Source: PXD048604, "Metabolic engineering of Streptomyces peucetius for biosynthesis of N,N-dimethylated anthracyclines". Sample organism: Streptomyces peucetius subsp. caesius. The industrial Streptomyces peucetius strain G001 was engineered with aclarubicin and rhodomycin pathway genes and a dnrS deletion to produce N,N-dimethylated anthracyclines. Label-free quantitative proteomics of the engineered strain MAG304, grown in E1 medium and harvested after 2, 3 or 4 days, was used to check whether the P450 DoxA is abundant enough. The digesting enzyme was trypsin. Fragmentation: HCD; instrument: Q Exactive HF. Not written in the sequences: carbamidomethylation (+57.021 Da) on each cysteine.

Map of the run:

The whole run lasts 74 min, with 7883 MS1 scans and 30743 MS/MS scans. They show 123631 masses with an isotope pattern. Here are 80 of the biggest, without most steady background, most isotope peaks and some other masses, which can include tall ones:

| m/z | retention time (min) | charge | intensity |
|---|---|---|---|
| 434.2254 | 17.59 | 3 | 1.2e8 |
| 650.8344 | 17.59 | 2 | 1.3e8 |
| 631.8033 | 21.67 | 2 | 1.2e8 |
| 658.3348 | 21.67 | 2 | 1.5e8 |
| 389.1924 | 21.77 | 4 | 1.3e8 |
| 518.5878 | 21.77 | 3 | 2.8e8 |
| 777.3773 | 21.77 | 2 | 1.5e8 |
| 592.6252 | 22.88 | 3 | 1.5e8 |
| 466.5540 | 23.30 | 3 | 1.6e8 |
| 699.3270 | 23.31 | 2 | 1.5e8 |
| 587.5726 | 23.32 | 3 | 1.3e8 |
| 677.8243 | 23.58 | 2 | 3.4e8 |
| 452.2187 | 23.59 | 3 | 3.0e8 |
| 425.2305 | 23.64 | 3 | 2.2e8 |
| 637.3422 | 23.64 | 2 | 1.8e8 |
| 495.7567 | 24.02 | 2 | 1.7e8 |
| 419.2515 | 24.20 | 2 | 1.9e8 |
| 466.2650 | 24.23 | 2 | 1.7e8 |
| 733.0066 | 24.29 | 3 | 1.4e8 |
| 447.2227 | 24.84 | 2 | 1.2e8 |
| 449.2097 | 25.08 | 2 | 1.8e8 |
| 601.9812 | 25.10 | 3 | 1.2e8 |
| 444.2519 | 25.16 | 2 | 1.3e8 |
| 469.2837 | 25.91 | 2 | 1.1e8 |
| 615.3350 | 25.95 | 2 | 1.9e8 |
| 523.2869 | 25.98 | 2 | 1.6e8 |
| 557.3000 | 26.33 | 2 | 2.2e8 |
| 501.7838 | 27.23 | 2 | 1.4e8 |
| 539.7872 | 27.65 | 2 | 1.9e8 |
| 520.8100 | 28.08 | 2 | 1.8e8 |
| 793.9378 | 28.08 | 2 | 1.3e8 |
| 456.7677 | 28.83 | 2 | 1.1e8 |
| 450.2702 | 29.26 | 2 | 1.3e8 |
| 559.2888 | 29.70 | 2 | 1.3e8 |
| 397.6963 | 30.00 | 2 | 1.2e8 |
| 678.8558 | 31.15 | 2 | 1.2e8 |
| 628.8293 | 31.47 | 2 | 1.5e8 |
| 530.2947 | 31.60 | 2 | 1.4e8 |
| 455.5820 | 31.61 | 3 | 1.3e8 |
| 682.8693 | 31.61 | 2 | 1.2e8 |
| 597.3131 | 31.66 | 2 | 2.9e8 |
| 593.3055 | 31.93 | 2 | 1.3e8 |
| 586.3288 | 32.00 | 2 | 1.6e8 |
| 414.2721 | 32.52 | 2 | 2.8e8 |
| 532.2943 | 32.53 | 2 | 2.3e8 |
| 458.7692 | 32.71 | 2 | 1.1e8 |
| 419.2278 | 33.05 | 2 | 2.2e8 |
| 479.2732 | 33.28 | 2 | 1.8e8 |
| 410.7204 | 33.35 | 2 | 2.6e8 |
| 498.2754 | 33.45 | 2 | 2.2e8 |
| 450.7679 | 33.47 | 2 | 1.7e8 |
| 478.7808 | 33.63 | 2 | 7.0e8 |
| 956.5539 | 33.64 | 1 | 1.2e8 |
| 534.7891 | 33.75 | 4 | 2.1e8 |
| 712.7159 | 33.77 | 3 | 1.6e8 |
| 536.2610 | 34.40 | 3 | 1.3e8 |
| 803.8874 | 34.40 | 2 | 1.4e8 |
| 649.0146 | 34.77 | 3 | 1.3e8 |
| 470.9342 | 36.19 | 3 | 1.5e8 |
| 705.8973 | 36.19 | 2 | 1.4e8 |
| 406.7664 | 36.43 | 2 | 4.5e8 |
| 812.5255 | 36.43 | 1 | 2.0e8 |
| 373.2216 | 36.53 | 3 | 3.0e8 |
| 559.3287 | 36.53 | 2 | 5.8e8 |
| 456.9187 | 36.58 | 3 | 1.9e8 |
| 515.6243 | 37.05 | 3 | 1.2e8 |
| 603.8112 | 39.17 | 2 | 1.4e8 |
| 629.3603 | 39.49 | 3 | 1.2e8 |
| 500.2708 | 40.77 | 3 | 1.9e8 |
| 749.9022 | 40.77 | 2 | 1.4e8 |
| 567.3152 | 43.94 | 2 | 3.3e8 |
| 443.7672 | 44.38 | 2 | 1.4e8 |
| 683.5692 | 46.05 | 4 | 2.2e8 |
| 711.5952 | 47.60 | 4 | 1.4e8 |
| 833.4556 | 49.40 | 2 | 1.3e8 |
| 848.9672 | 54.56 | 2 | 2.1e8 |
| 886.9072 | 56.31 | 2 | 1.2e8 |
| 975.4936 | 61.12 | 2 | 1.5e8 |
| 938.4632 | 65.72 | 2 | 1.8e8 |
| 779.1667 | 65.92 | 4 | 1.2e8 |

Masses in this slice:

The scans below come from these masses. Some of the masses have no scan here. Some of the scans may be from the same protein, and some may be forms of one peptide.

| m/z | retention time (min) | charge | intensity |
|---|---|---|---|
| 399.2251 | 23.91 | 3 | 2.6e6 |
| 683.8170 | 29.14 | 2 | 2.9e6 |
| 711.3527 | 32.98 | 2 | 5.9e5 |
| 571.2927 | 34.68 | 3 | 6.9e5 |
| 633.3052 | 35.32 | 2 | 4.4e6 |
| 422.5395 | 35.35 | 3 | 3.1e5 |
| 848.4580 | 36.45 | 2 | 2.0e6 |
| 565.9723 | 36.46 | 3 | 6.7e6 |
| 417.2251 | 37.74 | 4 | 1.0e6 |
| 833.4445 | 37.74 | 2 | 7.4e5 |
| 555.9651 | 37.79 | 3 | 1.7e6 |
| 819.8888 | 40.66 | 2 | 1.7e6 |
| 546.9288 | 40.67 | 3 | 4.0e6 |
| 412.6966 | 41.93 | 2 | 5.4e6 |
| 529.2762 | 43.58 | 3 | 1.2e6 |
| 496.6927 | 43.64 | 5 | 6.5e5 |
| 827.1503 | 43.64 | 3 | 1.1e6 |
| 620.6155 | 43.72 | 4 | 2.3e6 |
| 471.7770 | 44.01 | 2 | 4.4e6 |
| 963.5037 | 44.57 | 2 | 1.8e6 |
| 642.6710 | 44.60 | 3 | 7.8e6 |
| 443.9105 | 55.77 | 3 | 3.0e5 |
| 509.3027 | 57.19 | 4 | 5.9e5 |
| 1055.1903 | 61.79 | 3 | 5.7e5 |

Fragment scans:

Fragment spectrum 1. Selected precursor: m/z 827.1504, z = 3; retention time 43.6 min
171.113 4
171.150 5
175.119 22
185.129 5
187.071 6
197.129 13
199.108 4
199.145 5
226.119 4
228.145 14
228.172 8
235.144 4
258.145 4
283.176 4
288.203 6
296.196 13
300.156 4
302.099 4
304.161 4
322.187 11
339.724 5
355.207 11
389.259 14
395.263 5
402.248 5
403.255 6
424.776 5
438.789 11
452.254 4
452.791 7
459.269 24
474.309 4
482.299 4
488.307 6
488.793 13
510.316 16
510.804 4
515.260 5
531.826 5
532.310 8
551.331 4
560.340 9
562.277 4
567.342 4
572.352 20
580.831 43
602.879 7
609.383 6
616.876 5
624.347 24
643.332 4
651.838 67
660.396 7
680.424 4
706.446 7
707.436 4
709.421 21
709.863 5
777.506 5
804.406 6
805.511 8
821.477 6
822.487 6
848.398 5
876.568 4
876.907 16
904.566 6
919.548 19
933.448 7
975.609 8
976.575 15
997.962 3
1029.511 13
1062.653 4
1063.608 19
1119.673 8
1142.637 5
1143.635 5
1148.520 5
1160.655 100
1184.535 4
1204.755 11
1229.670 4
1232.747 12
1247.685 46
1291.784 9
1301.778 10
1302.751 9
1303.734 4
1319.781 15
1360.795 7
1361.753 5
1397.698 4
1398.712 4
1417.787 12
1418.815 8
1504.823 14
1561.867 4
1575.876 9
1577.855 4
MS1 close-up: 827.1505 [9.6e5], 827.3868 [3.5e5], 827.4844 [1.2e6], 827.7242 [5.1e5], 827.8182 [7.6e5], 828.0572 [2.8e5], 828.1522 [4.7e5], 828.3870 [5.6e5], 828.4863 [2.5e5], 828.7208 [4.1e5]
Explained peaks: 171.113 (VA internal), 171.150 (VV-CO internal), 175.119 (y(1)), 197.129 (PV internal), 199.145 (VV internal), 226.119 (APG internal), 228.145 (b(2)), 258.145 (VAS internal), 283.176 (PGK internal), 288.203 (y(2)), 296.196 (PVV internal), 355.207 (y(6)^2), 395.263 (PVVV internal), 402.248 (y(3)), 403.255 (b(8)^2), 452.254 (PSGPI internal), 452.791 (b(9)^2), 459.269 (y(4)), 488.307 (b(10)^2), 488.793 (y(9)^2), 510.316 (b(5)), 531.826 (b(11)^2), 532.310 (y(10)^2), 551.331 (b(12)-H2O^2), 560.340 (b(12)^2), 572.352 (y(5)), 580.831 (y(11)^2), 616.876 (b(13)^2), 624.347 (y(12)^2), 660.396 (b(14)^2), 706.446 (b(7)), 709.421 (y(6)), 777.506 (a(8)), 805.511 (b(8)), 821.477 (p-NH3^3), 822.487 (y(7)), 904.566 (b(9)), 919.548 (y(8)), 975.609 (b(10)), 976.575 (y(9)), 1062.653 (b(11)), 1063.608 (y(10)), 1119.673 (b(12)), 1142.637 (y(11)-H2O), 1143.635 (y(11)-NH3), 1160.655 (y(11)), 1204.755 (a(13)), 1229.670 (y(12)-H2O), 1232.747 (b(13)), 1247.685 (y(12)), 1291.784 (a(14)), 1301.778 (b(14)-H2O), 1302.751 (b(14)-NH3), 1319.781 (b(14)), 1360.795 (y(13)), 1417.787 (y(14)), 1504.823 (y(15)), 1575.876 (y(16))
Peptide matches: {"RAPGKPVVVASGLSPSGPIHLGNLR": "firm"}

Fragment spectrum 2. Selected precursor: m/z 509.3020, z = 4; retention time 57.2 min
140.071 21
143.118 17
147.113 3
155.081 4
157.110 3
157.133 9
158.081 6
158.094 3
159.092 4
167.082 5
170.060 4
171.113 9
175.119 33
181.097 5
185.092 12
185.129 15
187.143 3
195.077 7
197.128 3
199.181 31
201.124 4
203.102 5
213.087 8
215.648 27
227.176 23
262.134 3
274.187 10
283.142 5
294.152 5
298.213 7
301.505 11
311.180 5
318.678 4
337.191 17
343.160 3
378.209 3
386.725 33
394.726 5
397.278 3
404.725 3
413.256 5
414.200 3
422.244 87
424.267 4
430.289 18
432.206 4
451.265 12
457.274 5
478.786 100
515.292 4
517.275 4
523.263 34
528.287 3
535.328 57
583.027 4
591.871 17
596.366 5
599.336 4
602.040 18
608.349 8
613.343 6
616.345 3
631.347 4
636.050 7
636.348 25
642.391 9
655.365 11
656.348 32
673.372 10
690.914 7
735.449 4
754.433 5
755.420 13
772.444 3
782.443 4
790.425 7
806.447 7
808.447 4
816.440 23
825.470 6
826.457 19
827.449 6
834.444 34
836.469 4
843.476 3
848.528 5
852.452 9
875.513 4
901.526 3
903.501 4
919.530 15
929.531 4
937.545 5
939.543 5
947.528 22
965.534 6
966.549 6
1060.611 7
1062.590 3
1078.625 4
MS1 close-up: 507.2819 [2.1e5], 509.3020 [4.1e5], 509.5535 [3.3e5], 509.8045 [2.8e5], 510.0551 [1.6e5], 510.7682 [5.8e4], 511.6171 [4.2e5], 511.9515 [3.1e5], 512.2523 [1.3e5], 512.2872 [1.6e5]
Explained peaks: 143.118 (AV-CO internal), 155.081 (GP internal), 157.110 (y(1)-H2O), 157.133 (LA-CO internal), 158.094 (y(1)-NH3), 171.113 (AV internal), 175.119 (y(1)), 185.129 (LA internal), 199.181 (LL-CO internal), 203.102 (a(2)), 213.087 (b(2)-H2O), 215.648 (y(3)^2), 227.176 (LL internal), 262.134 (b(5)-H2O^2), 274.187 (y(2)), 298.213 (LLA internal), 318.678 (b(6)-H2O^2), 337.191 (y(6)^2), 343.160 (VGAD internal), 378.209 (y(7)-NH3^2), 386.725 (y(7)^2), 397.278 (LLAV internal), 413.256 (y(3)-NH3), 422.244 (y(8)^2), 424.267 (GPRL internal), 430.289 (y(3)), 478.786 (y(9)^2), 523.263 (b(5)-H2O), 528.287 (y(4)-NH3), 535.328 (y(10)^2), 583.027 (y(16)^3), 591.871 (y(11)^2), 596.366 (b(11)^2), 602.040 (y(17)^3), 616.345 (y(5)), 636.348 (b(6)-H2O), 642.391 (y(12)^2), 655.365 (y(6)-H2O), 656.348 (y(6)-NH3), 673.372 (y(6)), 690.914 (y(13)^2), 754.433 (y(7)-H2O), 755.420 (y(7)-NH3), 772.444 (y(7)), 825.470 (y(8)-H2O), 826.457 (y(8)-NH3), 834.444 (b(8)-H2O), 843.476 (y(8)), 852.452 (b(8)), 937.545 (a(9)), 939.543 (y(9)-NH3), 947.528 (b(9)-H2O), 965.534 (b(9)), 1060.611 (b(10)-H2O), 1078.625 (b(10))
Peptide matches: {"ETGPRLPTLLLAVGADRVR": "firm"}

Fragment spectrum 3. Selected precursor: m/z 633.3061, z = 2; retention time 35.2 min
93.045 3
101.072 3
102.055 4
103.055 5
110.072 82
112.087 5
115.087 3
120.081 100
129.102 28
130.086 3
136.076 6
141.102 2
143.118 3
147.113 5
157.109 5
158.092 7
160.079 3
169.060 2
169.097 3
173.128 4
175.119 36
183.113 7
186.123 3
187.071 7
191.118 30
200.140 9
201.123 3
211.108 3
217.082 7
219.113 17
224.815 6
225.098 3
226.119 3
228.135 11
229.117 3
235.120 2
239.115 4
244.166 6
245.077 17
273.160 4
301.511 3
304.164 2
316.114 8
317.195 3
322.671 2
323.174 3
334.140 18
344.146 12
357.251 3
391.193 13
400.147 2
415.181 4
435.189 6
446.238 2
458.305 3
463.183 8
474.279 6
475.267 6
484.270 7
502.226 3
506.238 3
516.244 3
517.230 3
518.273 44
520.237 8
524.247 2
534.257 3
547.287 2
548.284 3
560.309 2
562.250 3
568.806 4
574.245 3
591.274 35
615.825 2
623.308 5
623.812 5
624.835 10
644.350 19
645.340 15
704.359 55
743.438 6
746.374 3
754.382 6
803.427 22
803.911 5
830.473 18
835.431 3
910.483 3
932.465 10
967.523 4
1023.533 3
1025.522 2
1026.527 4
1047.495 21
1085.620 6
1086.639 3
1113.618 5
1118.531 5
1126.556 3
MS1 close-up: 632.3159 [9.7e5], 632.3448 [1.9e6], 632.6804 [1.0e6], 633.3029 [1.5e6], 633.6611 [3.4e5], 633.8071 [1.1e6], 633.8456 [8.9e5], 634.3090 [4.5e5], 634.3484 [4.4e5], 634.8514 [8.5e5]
Explained peaks: 102.055 (immonium E), 112.087 (immonium R-NH3), 120.081 (immonium F), 157.109 (y(1)-H2O), 158.092 (y(1)-NH3), 175.119 (y(1)), 187.071 (AD internal), 191.118 (a(2)), 201.123 (EV-CO internal), 211.108 (EV-H2O internal), 217.082 (ES internal), 219.113 (b(2)), 229.117 (EV internal), 245.077 (DE internal), 304.164 (y(2)), 316.114 (ADE internal), 334.140 (b(3)), 344.146 (DEV internal), 391.193 (y(3)), 415.181 (ADEV internal), 435.189 (a(4)), 463.183 (b(4)), 502.226 (y(4)-H2O), 520.237 (y(4)), 524.247 (y(9)^2), 534.257 (a(5)), 562.250 (b(5)), 574.245 (y(5)-NH3), 591.274 (y(5)), 704.359 (y(6)), 746.374 (b(7)), 803.427 (y(7)), 932.465 (y(8)), 1047.495 (y(9)), 1118.531 (y(10))
Peptide matches: {"FADEVIAESER": "firm"}

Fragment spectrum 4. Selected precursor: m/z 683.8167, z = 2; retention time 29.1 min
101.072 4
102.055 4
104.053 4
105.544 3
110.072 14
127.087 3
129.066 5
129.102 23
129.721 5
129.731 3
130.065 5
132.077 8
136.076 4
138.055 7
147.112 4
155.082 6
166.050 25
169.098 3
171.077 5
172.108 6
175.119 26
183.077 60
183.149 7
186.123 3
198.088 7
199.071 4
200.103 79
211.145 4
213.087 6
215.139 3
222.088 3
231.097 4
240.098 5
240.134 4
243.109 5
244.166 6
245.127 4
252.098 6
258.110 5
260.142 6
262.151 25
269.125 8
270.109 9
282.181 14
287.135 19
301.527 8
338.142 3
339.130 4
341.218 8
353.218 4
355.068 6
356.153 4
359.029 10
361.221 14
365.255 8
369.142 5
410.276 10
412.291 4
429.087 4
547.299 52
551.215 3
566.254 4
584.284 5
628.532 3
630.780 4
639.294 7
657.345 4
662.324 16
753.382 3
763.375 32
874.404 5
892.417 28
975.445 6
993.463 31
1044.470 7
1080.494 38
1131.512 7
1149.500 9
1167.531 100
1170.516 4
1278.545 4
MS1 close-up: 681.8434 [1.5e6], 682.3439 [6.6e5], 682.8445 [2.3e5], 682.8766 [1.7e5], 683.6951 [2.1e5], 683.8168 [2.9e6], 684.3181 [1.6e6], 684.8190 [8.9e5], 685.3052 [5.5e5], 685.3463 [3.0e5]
Explained peaks: 101.072 (immonium Q), 102.055 (immonium E), 172.108 (a(2)), 175.119 (y(1)), 183.077 (b(2)-NH3), 200.103 (b(2)), 213.087 (TE-H2O internal), 231.097 (TE internal), 245.127 (y(2)-NH3), 262.151 (y(2)), 269.125 (b(3)-H2O), 270.109 (b(3)-NH3), 287.135 (b(3)), 356.153 (b(4)-H2O), 361.221 (y(3)), 547.299 (y(4)), 639.294 (y(11)-H2O^2), 662.324 (y(5)), 763.375 (y(6)), 874.404 (y(7)-H2O), 892.417 (y(7)), 975.445 (y(8)-H2O), 993.463 (y(8)), 1080.494 (y(9)), 1167.531 (y(10))
Peptide matches: {"AQSSTETDWVSR": "firm"}

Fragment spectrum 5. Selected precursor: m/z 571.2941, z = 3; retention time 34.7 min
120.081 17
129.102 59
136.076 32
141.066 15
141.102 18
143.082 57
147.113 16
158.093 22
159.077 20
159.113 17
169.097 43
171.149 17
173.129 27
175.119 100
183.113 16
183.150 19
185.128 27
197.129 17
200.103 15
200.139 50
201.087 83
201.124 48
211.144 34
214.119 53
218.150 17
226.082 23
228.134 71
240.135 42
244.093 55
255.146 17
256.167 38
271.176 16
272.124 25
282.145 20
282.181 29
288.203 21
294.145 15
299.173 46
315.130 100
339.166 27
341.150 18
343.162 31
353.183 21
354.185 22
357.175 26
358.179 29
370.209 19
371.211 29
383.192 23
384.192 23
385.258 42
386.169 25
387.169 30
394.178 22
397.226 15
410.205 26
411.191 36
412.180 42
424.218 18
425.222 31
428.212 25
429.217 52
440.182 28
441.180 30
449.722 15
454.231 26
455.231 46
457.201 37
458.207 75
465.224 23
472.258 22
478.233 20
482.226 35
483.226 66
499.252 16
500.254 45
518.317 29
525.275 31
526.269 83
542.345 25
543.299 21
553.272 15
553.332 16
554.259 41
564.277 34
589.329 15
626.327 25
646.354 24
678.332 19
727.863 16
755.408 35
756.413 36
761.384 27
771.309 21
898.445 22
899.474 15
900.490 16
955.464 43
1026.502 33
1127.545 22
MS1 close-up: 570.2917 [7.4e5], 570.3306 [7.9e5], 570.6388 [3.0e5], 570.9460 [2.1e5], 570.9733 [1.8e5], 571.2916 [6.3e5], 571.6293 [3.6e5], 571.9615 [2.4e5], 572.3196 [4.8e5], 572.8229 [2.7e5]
Explained peaks: 141.066 (b(2)-H2O), 158.093 (y(1)-NH3), 159.077 (b(2)), 175.119 (y(1)), 240.135 (b(3)-H2O), 271.176 (y(2)-NH3), 288.203 (y(2)), 449.722 (y(7)^2), 454.231 (b(5)-H2O), 478.233 (y(8)^2), 564.277 (y(10)^2), 646.354 (y(5)), 678.332 (y(12)^2), 727.863 (y(13)^2), 761.384 (y(6)), 898.445 (y(7)), 955.464 (y(8)), 1026.502 (y(9)), 1127.545 (y(10))
Peptide matches: {"ASVVDITAGHDEQTIR": "firm"}

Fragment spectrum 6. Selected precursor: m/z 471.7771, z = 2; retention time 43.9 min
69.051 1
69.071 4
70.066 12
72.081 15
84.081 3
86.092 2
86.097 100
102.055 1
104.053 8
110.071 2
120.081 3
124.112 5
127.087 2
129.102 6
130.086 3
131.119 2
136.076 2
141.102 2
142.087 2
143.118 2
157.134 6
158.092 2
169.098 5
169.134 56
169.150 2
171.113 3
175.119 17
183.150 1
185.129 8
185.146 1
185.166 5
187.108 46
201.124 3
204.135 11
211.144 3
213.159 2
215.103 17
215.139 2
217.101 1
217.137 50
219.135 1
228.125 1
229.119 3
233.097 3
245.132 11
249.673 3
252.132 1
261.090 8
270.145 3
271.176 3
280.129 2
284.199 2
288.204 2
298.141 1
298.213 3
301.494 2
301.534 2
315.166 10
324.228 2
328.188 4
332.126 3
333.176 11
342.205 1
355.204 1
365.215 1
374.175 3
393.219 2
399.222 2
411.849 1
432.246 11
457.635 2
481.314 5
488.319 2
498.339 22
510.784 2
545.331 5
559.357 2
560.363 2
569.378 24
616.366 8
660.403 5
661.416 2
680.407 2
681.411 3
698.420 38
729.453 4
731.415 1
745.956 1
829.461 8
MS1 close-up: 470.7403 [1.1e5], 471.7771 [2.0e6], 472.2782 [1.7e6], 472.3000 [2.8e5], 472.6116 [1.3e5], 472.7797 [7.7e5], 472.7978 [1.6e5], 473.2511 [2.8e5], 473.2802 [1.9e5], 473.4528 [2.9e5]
Explained peaks: 70.066 (immonium P), 86.097 (immonium L/I), 102.055 (immonium E), 104.053 (immonium M), 141.102 (AP-CO internal), 158.092 (y(1)-NH3), 169.098 (AP internal), 175.119 (y(1)), 183.150 (PL-CO internal), 211.144 (PL internal), 217.137 (a(2)), 233.097 (ME-CO internal), 245.132 (b(2)), 249.673 (y(4)^2), 261.090 (ME internal), 271.176 (y(2)-NH3), 280.129 (EAP-H2O internal), 288.204 (y(2)), 298.141 (EAP internal), 324.228 (PLL internal), 332.126 (MEA internal), 374.175 (b(3)), 481.314 (y(4)-NH3), 498.339 (y(4)), 569.378 (y(5)), 680.407 (y(6)-H2O), 698.420 (y(6)), 829.461 (y(7))
Peptide matches: {"IMEAPLLR": "firm"}

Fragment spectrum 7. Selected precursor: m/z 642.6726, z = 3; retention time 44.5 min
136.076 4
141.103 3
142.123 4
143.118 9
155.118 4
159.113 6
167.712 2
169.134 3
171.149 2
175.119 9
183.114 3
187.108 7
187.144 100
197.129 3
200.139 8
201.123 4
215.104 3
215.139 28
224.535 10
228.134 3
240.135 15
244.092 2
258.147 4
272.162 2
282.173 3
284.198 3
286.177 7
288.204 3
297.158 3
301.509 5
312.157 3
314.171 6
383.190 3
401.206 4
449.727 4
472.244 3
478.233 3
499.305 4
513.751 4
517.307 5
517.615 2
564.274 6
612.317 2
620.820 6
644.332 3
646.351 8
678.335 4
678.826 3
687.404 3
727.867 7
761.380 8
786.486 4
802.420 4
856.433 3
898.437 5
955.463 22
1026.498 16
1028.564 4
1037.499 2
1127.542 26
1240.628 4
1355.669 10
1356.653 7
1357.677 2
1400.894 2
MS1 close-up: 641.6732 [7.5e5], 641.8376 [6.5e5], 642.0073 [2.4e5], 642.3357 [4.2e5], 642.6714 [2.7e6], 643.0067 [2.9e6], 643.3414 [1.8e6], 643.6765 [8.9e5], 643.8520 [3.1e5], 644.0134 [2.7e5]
Relative to scan 5, the neutral mass is about 214.14 Da heavier. Recurring here: scan 5's y(7)^2, y(8), y(8)^2, y(9), y(10), y(10)^2, y(12)^2 and y(13)^2.
Explained peaks: 159.113 (SV-CO internal), 175.119 (y(1)), 187.108 (SV internal), 187.144 (a(2)), 197.129 (b(2)-H2O), 215.104 (VD internal), 215.139 (b(2)), 240.135 (ASV-H2O internal), 258.147 (ASV internal), 272.162 (LAS internal), 286.177 (b(3)), 288.204 (y(2)), 314.171 (VVD internal), 401.206 (SVVD internal), 449.727 (y(7)^2), 472.244 (EQTI internal), 478.233 (y(8)^2), 499.305 (y(4)-H2O), 513.751 (y(9)^2), 517.307 (y(4)), 564.274 (y(10)^2), 620.820 (y(11)^2), 646.351 (y(5)), 678.335 (y(12)^2), 727.867 (y(13)^2), 761.380 (y(6)), 856.433 (y(16)^2), 898.437 (y(7)), 955.463 (y(8)), 1026.498 (y(9)), 1028.564 (b(11)), 1127.542 (y(10)), 1240.628 (y(11)), 1355.669 (y(12))
Peptide matches: {"TLASVVDITAGHDEQTIR": "firm"}

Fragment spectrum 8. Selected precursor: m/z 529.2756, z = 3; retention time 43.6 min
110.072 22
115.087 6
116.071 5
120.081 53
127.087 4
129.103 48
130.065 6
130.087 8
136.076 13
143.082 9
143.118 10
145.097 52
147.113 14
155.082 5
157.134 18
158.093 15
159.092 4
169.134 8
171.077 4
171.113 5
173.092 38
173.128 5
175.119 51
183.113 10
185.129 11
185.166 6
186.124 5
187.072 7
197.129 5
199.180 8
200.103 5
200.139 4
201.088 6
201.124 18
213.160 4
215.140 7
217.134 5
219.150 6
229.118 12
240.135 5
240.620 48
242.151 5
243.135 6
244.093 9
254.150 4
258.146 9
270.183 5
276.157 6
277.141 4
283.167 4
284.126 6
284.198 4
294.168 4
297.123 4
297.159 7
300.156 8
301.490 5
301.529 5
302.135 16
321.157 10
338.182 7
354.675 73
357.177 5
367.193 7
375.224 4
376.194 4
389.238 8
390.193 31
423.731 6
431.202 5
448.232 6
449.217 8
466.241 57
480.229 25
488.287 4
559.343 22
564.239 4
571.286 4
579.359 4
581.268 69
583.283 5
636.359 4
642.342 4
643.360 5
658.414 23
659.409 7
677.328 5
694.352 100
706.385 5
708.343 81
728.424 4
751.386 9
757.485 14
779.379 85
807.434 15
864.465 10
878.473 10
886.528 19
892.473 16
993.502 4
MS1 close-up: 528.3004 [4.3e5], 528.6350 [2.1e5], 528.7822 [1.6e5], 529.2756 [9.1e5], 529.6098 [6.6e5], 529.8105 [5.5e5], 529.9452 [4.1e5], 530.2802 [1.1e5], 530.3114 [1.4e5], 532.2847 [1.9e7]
Explained peaks: 110.072 (immonium H), 136.076 (immonium Y), 157.134 (AI-CO internal), 158.093 (y(1)-NH3), 175.119 (y(1)), 185.129 (AI internal), 187.072 (AD internal), 201.124 (DI-CO internal), 229.118 (DI internal), 240.620 (b(4)^2), 244.093 (DQ internal), 276.157 (b(2)-H2O), 277.141 (b(2)-NH3), 294.168 (b(2)), 297.159 (b(5)^2), 300.156 (ADI internal), 321.157 (y(2)-NH3), 338.182 (y(2)), 354.675 (b(6)^2), 357.177 (LDQ internal), 390.193 (b(7)^2), 448.232 (y(3)-H2O), 449.217 (y(3)-NH3), 466.241 (y(3)), 480.229 (b(4)), 564.239 (y(4)-NH3), 581.268 (y(4)), 677.328 (y(5)-NH3), 694.352 (y(5)), 708.343 (b(6)), 751.386 (a(7)), 779.379 (b(7)), 807.434 (y(6)), 878.473 (y(7)), 993.502 (y(8))
Peptide matches: {"HRADIDAILDQYR": "firm"}

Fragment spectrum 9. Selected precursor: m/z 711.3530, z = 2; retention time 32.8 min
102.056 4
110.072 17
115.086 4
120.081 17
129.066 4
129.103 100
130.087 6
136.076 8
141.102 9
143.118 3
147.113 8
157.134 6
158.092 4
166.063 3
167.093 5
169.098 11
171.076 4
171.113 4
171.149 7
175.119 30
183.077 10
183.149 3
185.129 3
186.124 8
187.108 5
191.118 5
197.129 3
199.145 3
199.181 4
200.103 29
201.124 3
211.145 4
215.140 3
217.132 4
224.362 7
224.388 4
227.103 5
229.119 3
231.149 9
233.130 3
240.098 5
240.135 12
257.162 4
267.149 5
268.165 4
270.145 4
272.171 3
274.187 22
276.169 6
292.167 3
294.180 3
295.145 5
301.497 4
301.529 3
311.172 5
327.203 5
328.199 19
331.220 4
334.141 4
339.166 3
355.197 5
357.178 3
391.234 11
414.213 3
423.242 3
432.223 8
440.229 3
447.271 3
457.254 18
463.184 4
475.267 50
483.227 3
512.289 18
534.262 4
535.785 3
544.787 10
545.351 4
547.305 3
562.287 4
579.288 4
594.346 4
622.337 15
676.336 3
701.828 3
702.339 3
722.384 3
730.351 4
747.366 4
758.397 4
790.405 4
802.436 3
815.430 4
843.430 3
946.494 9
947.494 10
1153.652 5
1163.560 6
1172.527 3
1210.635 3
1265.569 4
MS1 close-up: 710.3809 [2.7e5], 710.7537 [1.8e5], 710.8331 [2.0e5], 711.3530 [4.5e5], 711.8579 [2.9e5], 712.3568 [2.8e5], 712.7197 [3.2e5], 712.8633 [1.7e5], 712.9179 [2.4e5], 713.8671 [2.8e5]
Against scan 3, the neutral mass is about 156.09 Da heavier. Recurring here: that scan's b(3), b(4) and y(1). Moved by the same mass: that scan's y(4) to 676.336 (y(5) here), y(5) to 747.366 (y(6) here).
Explained peaks: 102.056 (immonium E), 120.081 (immonium F), 158.092 (y(1)-NH3), 175.119 (y(1)), 191.118 (a(2)), 331.220 (y(2)), 334.141 (b(3)), 463.184 (b(4)), 535.785 (y(9)-H2O^2), 544.787 (y(9)^2), 676.336 (y(5)), 702.339 (p-H2O^2), 730.351 (y(6)-NH3), 747.366 (y(6)), 843.430 (y(7)-NH3)
Peptide matches: {"FADEVIAESERR": "good"}

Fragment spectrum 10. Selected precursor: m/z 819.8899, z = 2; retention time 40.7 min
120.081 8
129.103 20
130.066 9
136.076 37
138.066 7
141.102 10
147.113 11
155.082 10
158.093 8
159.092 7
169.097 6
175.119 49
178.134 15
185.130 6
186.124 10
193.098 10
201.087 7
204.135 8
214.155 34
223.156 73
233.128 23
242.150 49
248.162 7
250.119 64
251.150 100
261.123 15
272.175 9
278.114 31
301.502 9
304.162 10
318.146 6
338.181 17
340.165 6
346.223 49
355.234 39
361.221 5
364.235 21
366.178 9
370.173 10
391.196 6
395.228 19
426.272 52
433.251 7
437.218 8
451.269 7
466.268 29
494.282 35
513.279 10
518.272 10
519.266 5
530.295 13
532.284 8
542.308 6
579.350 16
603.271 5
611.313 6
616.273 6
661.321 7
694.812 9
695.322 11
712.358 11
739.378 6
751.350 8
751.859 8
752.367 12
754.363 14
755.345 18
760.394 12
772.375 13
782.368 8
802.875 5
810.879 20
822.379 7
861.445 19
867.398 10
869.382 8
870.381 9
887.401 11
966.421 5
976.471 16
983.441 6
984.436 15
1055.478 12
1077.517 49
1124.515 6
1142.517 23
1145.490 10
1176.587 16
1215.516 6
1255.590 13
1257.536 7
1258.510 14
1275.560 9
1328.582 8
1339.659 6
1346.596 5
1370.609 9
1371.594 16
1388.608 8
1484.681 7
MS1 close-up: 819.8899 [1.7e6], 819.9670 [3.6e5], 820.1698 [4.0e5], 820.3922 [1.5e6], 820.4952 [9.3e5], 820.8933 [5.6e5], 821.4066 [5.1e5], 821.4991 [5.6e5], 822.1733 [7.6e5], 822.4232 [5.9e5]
Explained peaks: 136.076 (immonium Y), 158.093 (y(1)-NH3), 159.092 (immonium W), 175.119 (y(1)), 223.156 (a(2)), 251.150 (b(2)), 338.181 (y(2)), 346.223 (b(3)-H2O), 364.235 (b(3)), 433.251 (b(4)-H2O), 451.269 (b(4)), 494.282 (y(3)), 694.812 (y(10)^2), 751.350 (y(11)^2), 751.859 (y(11)^2 M+1), 752.367 (b(6)), 754.363 (y(5)-H2O), 755.345 (y(5)-NH3), 772.375 (y(5)), 810.879 (p-H2O^2), 867.398 (b(7)), 869.382 (y(6)-H2O), 870.381 (y(6)-NH3), 887.401 (y(6)), 1145.490 (b(9)), 1257.536 (y(9)-H2O), 1258.510 (y(9)-NH3), 1370.609 (y(10)-H2O), 1371.594 (y(10)-NH3), 1388.608 (y(10)), 1484.681 (y(11)-NH3)
Peptide matches: {"HLISWDDYDRYR": "firm"}

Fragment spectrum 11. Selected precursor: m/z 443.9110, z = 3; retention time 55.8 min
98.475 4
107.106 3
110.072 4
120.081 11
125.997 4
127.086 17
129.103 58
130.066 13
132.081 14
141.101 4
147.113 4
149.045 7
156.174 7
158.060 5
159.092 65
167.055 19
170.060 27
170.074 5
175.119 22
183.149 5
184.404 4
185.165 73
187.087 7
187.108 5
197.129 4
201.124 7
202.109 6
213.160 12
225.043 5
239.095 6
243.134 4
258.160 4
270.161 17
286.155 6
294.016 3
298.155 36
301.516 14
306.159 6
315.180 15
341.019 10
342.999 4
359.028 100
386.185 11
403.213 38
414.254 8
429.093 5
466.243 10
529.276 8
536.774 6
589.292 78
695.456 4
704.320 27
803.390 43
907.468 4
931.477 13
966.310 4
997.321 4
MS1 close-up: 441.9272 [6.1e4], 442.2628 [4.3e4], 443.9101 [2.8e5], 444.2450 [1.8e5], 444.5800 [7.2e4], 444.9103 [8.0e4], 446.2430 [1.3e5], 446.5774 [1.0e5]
Explained peaks: 159.092 (immonium W), 175.119 (y(1)), 185.165 (a(2)), 202.109 (y(3)^2), 213.160 (b(2)), 258.160 (VW-CO internal), 286.155 (VW internal), 306.159 (y(2)), 315.180 (WK internal), 386.185 (y(3)-NH3), 403.213 (y(3)), 414.254 (VWK internal), 466.243 (y(7)^2), 529.276 (WKVD internal), 589.292 (y(4)), 704.320 (y(5)), 803.390 (y(6)), 931.477 (y(7))
Peptide matches: {"LVWKVDWPMR": "firm"}

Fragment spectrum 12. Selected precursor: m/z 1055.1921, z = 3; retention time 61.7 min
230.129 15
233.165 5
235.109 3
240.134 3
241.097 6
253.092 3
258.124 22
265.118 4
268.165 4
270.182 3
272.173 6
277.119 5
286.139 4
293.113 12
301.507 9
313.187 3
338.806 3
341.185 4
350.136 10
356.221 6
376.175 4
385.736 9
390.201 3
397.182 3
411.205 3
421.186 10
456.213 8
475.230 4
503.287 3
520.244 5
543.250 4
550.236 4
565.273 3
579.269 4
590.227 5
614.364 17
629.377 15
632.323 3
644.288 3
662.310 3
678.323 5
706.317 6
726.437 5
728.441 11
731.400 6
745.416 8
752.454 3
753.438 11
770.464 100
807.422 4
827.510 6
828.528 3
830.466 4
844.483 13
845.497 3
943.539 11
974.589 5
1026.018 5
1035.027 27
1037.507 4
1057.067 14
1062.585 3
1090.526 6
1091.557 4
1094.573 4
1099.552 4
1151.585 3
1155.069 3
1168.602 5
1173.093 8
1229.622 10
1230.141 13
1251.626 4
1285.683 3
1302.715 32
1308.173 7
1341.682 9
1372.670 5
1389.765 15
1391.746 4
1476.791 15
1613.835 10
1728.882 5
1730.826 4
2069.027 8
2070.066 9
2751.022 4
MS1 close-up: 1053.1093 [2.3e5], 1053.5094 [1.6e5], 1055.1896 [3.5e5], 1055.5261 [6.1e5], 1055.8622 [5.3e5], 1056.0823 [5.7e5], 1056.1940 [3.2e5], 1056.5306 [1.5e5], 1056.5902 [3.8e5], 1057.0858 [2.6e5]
Explained peaks: 230.129 (a(2)), 258.124 (b(2)), 270.182 (GVI internal), 286.139 (EGV internal), 313.187 (VVGG internal), 341.185 (PSGV internal), 350.136 (YEG internal), 390.201 (IFE internal), 421.186 (b(3)), 456.213 (PSGVD internal), 550.236 (b(4)), 629.377 (y(6)), 678.323 (a(6)), 706.317 (b(6)), 728.441 (y(7)), 807.422 (y(16)^2), 827.510 (y(8)), 974.589 (y(9)), 1026.018 (y(21)-H2O^2), 1035.027 (y(21)^2), 1090.526 (y(22)-H2O^2), 1099.552 (y(22)^2), 1173.093 (y(23)^2), 1229.622 (y(24)^2), 1285.683 (y(13)-NH3), 1302.715 (y(13)), 1389.765 (y(14)), 1476.791 (y(15)), 1613.835 (y(16)), 1728.882 (y(17)), 2069.027 (y(21))
Peptide matches: {"WAYEGVIFEPSGVDHSSPGSSFVVGGQIVR": "firm"}
Probably mixed in: LLELFEVVGPEDPRVTAAR (2+), giving 356.221 (b(3)), 745.416 (b(6)), 770.464 (y(7)), 844.483 (b(7)), 1168.602 (y(11))

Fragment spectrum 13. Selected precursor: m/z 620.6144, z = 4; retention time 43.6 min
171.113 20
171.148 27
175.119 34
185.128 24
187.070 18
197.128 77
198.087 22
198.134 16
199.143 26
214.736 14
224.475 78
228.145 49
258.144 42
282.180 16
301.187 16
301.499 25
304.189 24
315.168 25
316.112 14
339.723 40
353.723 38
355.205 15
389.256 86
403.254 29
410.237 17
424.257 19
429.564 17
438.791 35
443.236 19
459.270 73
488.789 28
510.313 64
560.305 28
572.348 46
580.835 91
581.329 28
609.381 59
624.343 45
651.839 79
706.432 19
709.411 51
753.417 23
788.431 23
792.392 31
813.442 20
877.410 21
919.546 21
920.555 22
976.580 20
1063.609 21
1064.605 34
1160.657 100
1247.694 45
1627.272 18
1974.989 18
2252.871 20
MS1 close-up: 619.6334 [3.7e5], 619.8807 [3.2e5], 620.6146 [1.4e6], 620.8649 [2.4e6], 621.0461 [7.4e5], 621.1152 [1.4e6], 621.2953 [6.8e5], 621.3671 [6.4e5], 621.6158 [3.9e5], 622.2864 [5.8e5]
The same neutral mass as scan 1, in a different charge state and at about the same time. The peaks in common include that scan's y(8), y(9), y(9)^2, y(10), y(11), y(11)^2, y(12) and y(12)^2.
Explained peaks: 171.113 (VA internal), 171.148 (VV-CO internal), 175.119 (y(1)), 197.128 (PV internal), 199.143 (VV internal), 228.145 (b(2)), 258.144 (VAS internal), 304.189 (b(6)^2), 315.168 (VASG internal), 353.723 (b(7)^2), 355.205 (y(6)^2), 403.254 (b(8)^2), 459.270 (y(4)), 488.789 (y(9)^2), 510.313 (b(5)), 572.348 (y(5)), 580.835 (y(11)^2), 624.343 (y(12)^2), 706.432 (b(7)), 709.411 (y(6)), 788.431 (y(16)^2), 919.546 (y(8)), 920.555 (y(8) M+1), 976.580 (y(9)), 1063.609 (y(10)), 1160.657 (y(11)), 1247.694 (y(12))
Peptide matches: {"RAPGKPVVVASGLSPSGPIHLGNLR": "firm"}

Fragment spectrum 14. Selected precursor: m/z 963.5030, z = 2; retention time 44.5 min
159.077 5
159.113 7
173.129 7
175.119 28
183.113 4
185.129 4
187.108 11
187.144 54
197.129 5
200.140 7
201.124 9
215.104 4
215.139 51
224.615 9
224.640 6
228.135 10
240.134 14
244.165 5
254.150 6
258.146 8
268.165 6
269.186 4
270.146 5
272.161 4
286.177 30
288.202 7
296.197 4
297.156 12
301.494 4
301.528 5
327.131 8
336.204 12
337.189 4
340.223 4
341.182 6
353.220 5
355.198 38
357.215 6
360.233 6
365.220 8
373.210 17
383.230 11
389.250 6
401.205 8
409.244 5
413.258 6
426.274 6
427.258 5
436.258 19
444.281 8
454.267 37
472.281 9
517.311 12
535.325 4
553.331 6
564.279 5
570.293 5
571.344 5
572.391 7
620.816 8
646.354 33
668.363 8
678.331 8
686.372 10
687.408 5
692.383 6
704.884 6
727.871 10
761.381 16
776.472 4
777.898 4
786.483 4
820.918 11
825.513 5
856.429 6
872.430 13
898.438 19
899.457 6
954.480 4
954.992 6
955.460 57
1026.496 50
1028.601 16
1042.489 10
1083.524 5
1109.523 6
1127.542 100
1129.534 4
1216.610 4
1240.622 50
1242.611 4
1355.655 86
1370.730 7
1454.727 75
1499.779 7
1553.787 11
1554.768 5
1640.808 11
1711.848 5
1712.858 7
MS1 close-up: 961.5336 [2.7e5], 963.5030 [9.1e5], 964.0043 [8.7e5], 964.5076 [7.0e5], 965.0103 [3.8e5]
The same neutral mass as scan 7, at another charge and at about the same time. Recurring here: that scan's y(10), y(10)^2, y(11), y(11)^2, y(12), y(12)^2, y(13)^2 and y(16)^2.
Explained peaks: 159.077 (AS internal), 159.113 (SV-CO internal), 175.119 (y(1)), 185.129 (LA internal), 187.108 (SV internal), 187.144 (a(2)), 197.129 (b(2)-H2O), 215.104 (VD internal), 215.139 (b(2)), 240.134 (ASV-H2O internal), 254.150 (LAS-H2O internal), 258.146 (ASV internal), 268.165 (b(3)-H2O), 272.161 (LAS internal), 286.177 (b(3)), 288.202 (y(2)), 355.198 (b(4)-H2O), 357.215 (ASVV internal), 373.210 (b(4)), 389.250 (y(3)), 401.205 (SVVD internal), 427.258 (VVDI internal), 444.281 (a(5)), 454.267 (b(5)-H2O), 472.281 (b(5)), 517.311 (y(4)), 553.331 (b(6)-H2O), 564.279 (y(10)^2), 571.344 (b(6)), 620.816 (y(11)^2), 646.354 (y(5)), 668.363 (b(7)-H2O), 678.331 (y(12)^2), 686.372 (b(7)), 727.871 (y(13)^2), 761.381 (y(6)), 820.918 (y(15)^2), 856.429 (y(16)^2), 898.438 (y(7)), 954.480 (p-H2O^2), 954.992 (p-NH3^2), 955.460 (y(8)), 1026.496 (y(9)), 1109.523 (y(10)-H2O), 1127.542 (y(10)), 1240.622 (y(11)), 1355.655 (y(12)), 1454.727 (y(13)), 1553.787 (y(14)), 1640.808 (y(15)), 1711.848 (y(16)), 1712.858 (y(16) M+1)
Peptide matches: {"TLASVVDITAGHDEQTIR": "firm"}

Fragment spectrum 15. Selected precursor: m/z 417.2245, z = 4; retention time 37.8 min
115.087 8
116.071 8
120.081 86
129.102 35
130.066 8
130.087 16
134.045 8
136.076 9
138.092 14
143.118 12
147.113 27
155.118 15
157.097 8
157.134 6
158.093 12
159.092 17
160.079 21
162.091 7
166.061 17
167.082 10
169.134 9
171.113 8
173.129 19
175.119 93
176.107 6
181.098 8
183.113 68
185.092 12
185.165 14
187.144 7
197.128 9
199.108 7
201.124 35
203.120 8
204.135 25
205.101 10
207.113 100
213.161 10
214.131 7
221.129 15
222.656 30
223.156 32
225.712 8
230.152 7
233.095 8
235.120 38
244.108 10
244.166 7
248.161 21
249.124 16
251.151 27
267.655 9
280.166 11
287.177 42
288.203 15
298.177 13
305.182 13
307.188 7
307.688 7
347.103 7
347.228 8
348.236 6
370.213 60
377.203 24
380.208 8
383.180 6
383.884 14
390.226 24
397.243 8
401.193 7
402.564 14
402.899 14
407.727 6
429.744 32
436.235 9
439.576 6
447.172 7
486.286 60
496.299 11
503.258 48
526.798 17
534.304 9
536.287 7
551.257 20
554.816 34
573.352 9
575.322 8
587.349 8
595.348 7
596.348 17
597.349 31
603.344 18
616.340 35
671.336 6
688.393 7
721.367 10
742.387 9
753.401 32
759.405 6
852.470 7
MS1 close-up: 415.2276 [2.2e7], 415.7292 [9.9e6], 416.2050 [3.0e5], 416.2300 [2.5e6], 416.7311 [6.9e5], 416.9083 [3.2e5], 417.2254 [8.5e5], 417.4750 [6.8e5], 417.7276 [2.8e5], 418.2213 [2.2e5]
Explained peaks: 158.093 (y(1)-NH3), 175.119 (y(1)), 201.124 (a(2)), 222.656 (y(3)^2), 287.177 (y(4)^2), 370.213 (y(9)^3), 380.208 (y(6)^2), 402.564 (y(10)^3), 402.899 (y(10)^3 M+1), 429.744 (y(7)^2), 486.286 (y(8)^2), 554.816 (y(9)^2), 573.352 (y(4)), 603.344 (y(10)^2), 742.387 (y(6)-NH3), 759.405 (y(6))
Peptide matches: {"EVMTPHLVADEIRR": "firm"}

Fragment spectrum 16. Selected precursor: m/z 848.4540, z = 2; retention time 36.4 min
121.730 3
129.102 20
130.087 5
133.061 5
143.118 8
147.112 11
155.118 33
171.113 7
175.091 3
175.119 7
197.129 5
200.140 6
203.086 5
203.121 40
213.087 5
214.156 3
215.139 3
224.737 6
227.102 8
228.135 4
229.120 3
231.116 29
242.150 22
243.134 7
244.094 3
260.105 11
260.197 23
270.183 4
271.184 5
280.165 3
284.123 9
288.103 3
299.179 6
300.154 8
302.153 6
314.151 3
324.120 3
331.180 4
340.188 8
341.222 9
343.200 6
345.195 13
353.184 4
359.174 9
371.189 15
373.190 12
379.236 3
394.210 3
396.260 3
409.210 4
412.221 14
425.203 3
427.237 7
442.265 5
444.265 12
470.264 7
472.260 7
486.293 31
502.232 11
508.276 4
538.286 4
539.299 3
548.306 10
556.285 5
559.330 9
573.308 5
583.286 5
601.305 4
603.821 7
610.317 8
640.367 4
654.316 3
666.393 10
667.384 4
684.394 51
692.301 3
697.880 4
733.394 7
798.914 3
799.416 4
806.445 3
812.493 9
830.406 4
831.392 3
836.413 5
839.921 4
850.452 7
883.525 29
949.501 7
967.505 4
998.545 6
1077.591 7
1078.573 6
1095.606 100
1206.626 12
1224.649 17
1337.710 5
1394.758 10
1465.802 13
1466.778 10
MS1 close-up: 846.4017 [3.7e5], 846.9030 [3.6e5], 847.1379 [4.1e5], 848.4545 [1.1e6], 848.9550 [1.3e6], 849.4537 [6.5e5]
Explained peaks: 129.102 (y(1)-H2O), 130.087 (y(1)-NH3), 143.118 (GL-CO internal), 147.112 (y(1)), 171.113 (GL internal), 175.091 (MA-CO internal), 200.140 (AK internal), 203.086 (MA internal), 203.121 (a(2)), 213.087 (PD internal), 215.139 (LE-CO internal), 227.102 (EP internal), 231.116 (b(2)), 242.150 (AGL internal), 243.134 (LE internal), 260.105 (MAG internal), 260.197 (y(2)), 284.123 (PDA internal), 300.154 (GLE internal), 302.153 (b(3)), 331.180 (a(4)), 340.188 (LEP internal), 359.174 (b(4)), 373.190 (MAGL internal), 412.221 (PDAK internal), 425.203 (PTPE internal), 442.265 (y(8)^2), 444.265 (a(5)), 472.260 (b(5)), 486.293 (y(4)), 538.286 (PTPEL internal), 539.299 (y(10)-H2O^2), 548.306 (y(10)^2), 573.308 (a(6)), 583.286 (b(6)-H2O), 601.305 (b(6)), 603.821 (y(11)-H2O^2), 610.317 (PDAKPT internal), 684.394 (y(6)), 697.880 (y(13)^2), 733.394 (y(14)^2), 798.914 (y(15)^2), 799.416 (y(15)^2 M+1), 812.493 (y(7)), 883.525 (y(8)), 998.545 (y(9)), 1077.591 (y(10)-H2O), 1078.573 (y(10)-NH3), 1095.606 (y(10)), 1206.626 (y(11)-H2O), 1224.649 (y(11)), 1394.758 (y(13)), 1465.802 (y(14))
Peptide matches: {"VMAGLEPDAKPTPELK": "firm"}

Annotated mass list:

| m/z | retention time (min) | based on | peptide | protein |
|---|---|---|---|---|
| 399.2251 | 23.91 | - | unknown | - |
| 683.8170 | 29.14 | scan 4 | AQSSTETDWVSR | lysS |
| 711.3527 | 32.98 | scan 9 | FADEVIAESERR | lysS |
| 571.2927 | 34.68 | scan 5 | ASVVDITAGHDEQTIR | lysS |
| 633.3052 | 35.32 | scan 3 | FADEVIAESER | lysS |
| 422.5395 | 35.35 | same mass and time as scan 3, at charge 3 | FADEVIAESER | lysS |
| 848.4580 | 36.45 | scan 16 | VMAGLEPDAKPTPELK | lysS |
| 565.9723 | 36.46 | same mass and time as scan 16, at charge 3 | VMAGLEPDAKPTPELK | lysS |
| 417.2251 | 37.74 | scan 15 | EVMTPHLVADEIRR | lysS |
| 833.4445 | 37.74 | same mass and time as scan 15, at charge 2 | EVMTPHLVADEIRR | lysS |
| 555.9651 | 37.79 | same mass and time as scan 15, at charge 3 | EVMTPHLVADEIRR | lysS |
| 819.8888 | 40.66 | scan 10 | HLISWDDYDRYR | lysS |
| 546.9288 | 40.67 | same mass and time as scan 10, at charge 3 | HLISWDDYDRYR | lysS |
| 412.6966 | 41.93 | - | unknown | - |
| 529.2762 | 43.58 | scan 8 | HRADIDAILDQYR | lysS |
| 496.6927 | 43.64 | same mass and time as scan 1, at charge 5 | RAPGKPVVVASGLSPSGPIHLGNLR | lysS |
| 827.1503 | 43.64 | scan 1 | RAPGKPVVVASGLSPSGPIHLGNLR | lysS |
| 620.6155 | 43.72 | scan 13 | RAPGKPVVVASGLSPSGPIHLGNLR | lysS |
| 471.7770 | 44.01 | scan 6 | IMEAPLLR | lysS |
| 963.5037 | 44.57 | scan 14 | TLASVVDITAGHDEQTIR | lysS |
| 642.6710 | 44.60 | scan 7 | TLASVVDITAGHDEQTIR | lysS |
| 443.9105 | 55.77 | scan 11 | LVWKVDWPMR | lysS |
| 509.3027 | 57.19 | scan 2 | ETGPRLPTLLLAVGADRVR | lysS |
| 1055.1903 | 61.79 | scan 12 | WAYEGVIFEPSGVDHSSPGSSFVVGGQIVR | lysS |

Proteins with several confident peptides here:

- Scans 1, 2, 3, 4, 5, 6, 7, 8, 9, 10, 11, 12, 13, 14, 15 and 16: 14 peptides of Lysine--tRNA ligase (lysS, A0ABY6I9K9). These scans cover residues 5-66, 73-84, 162-174, 263-302, 342-349, 418-435, 521-536 and 554-572 of its 577 residues.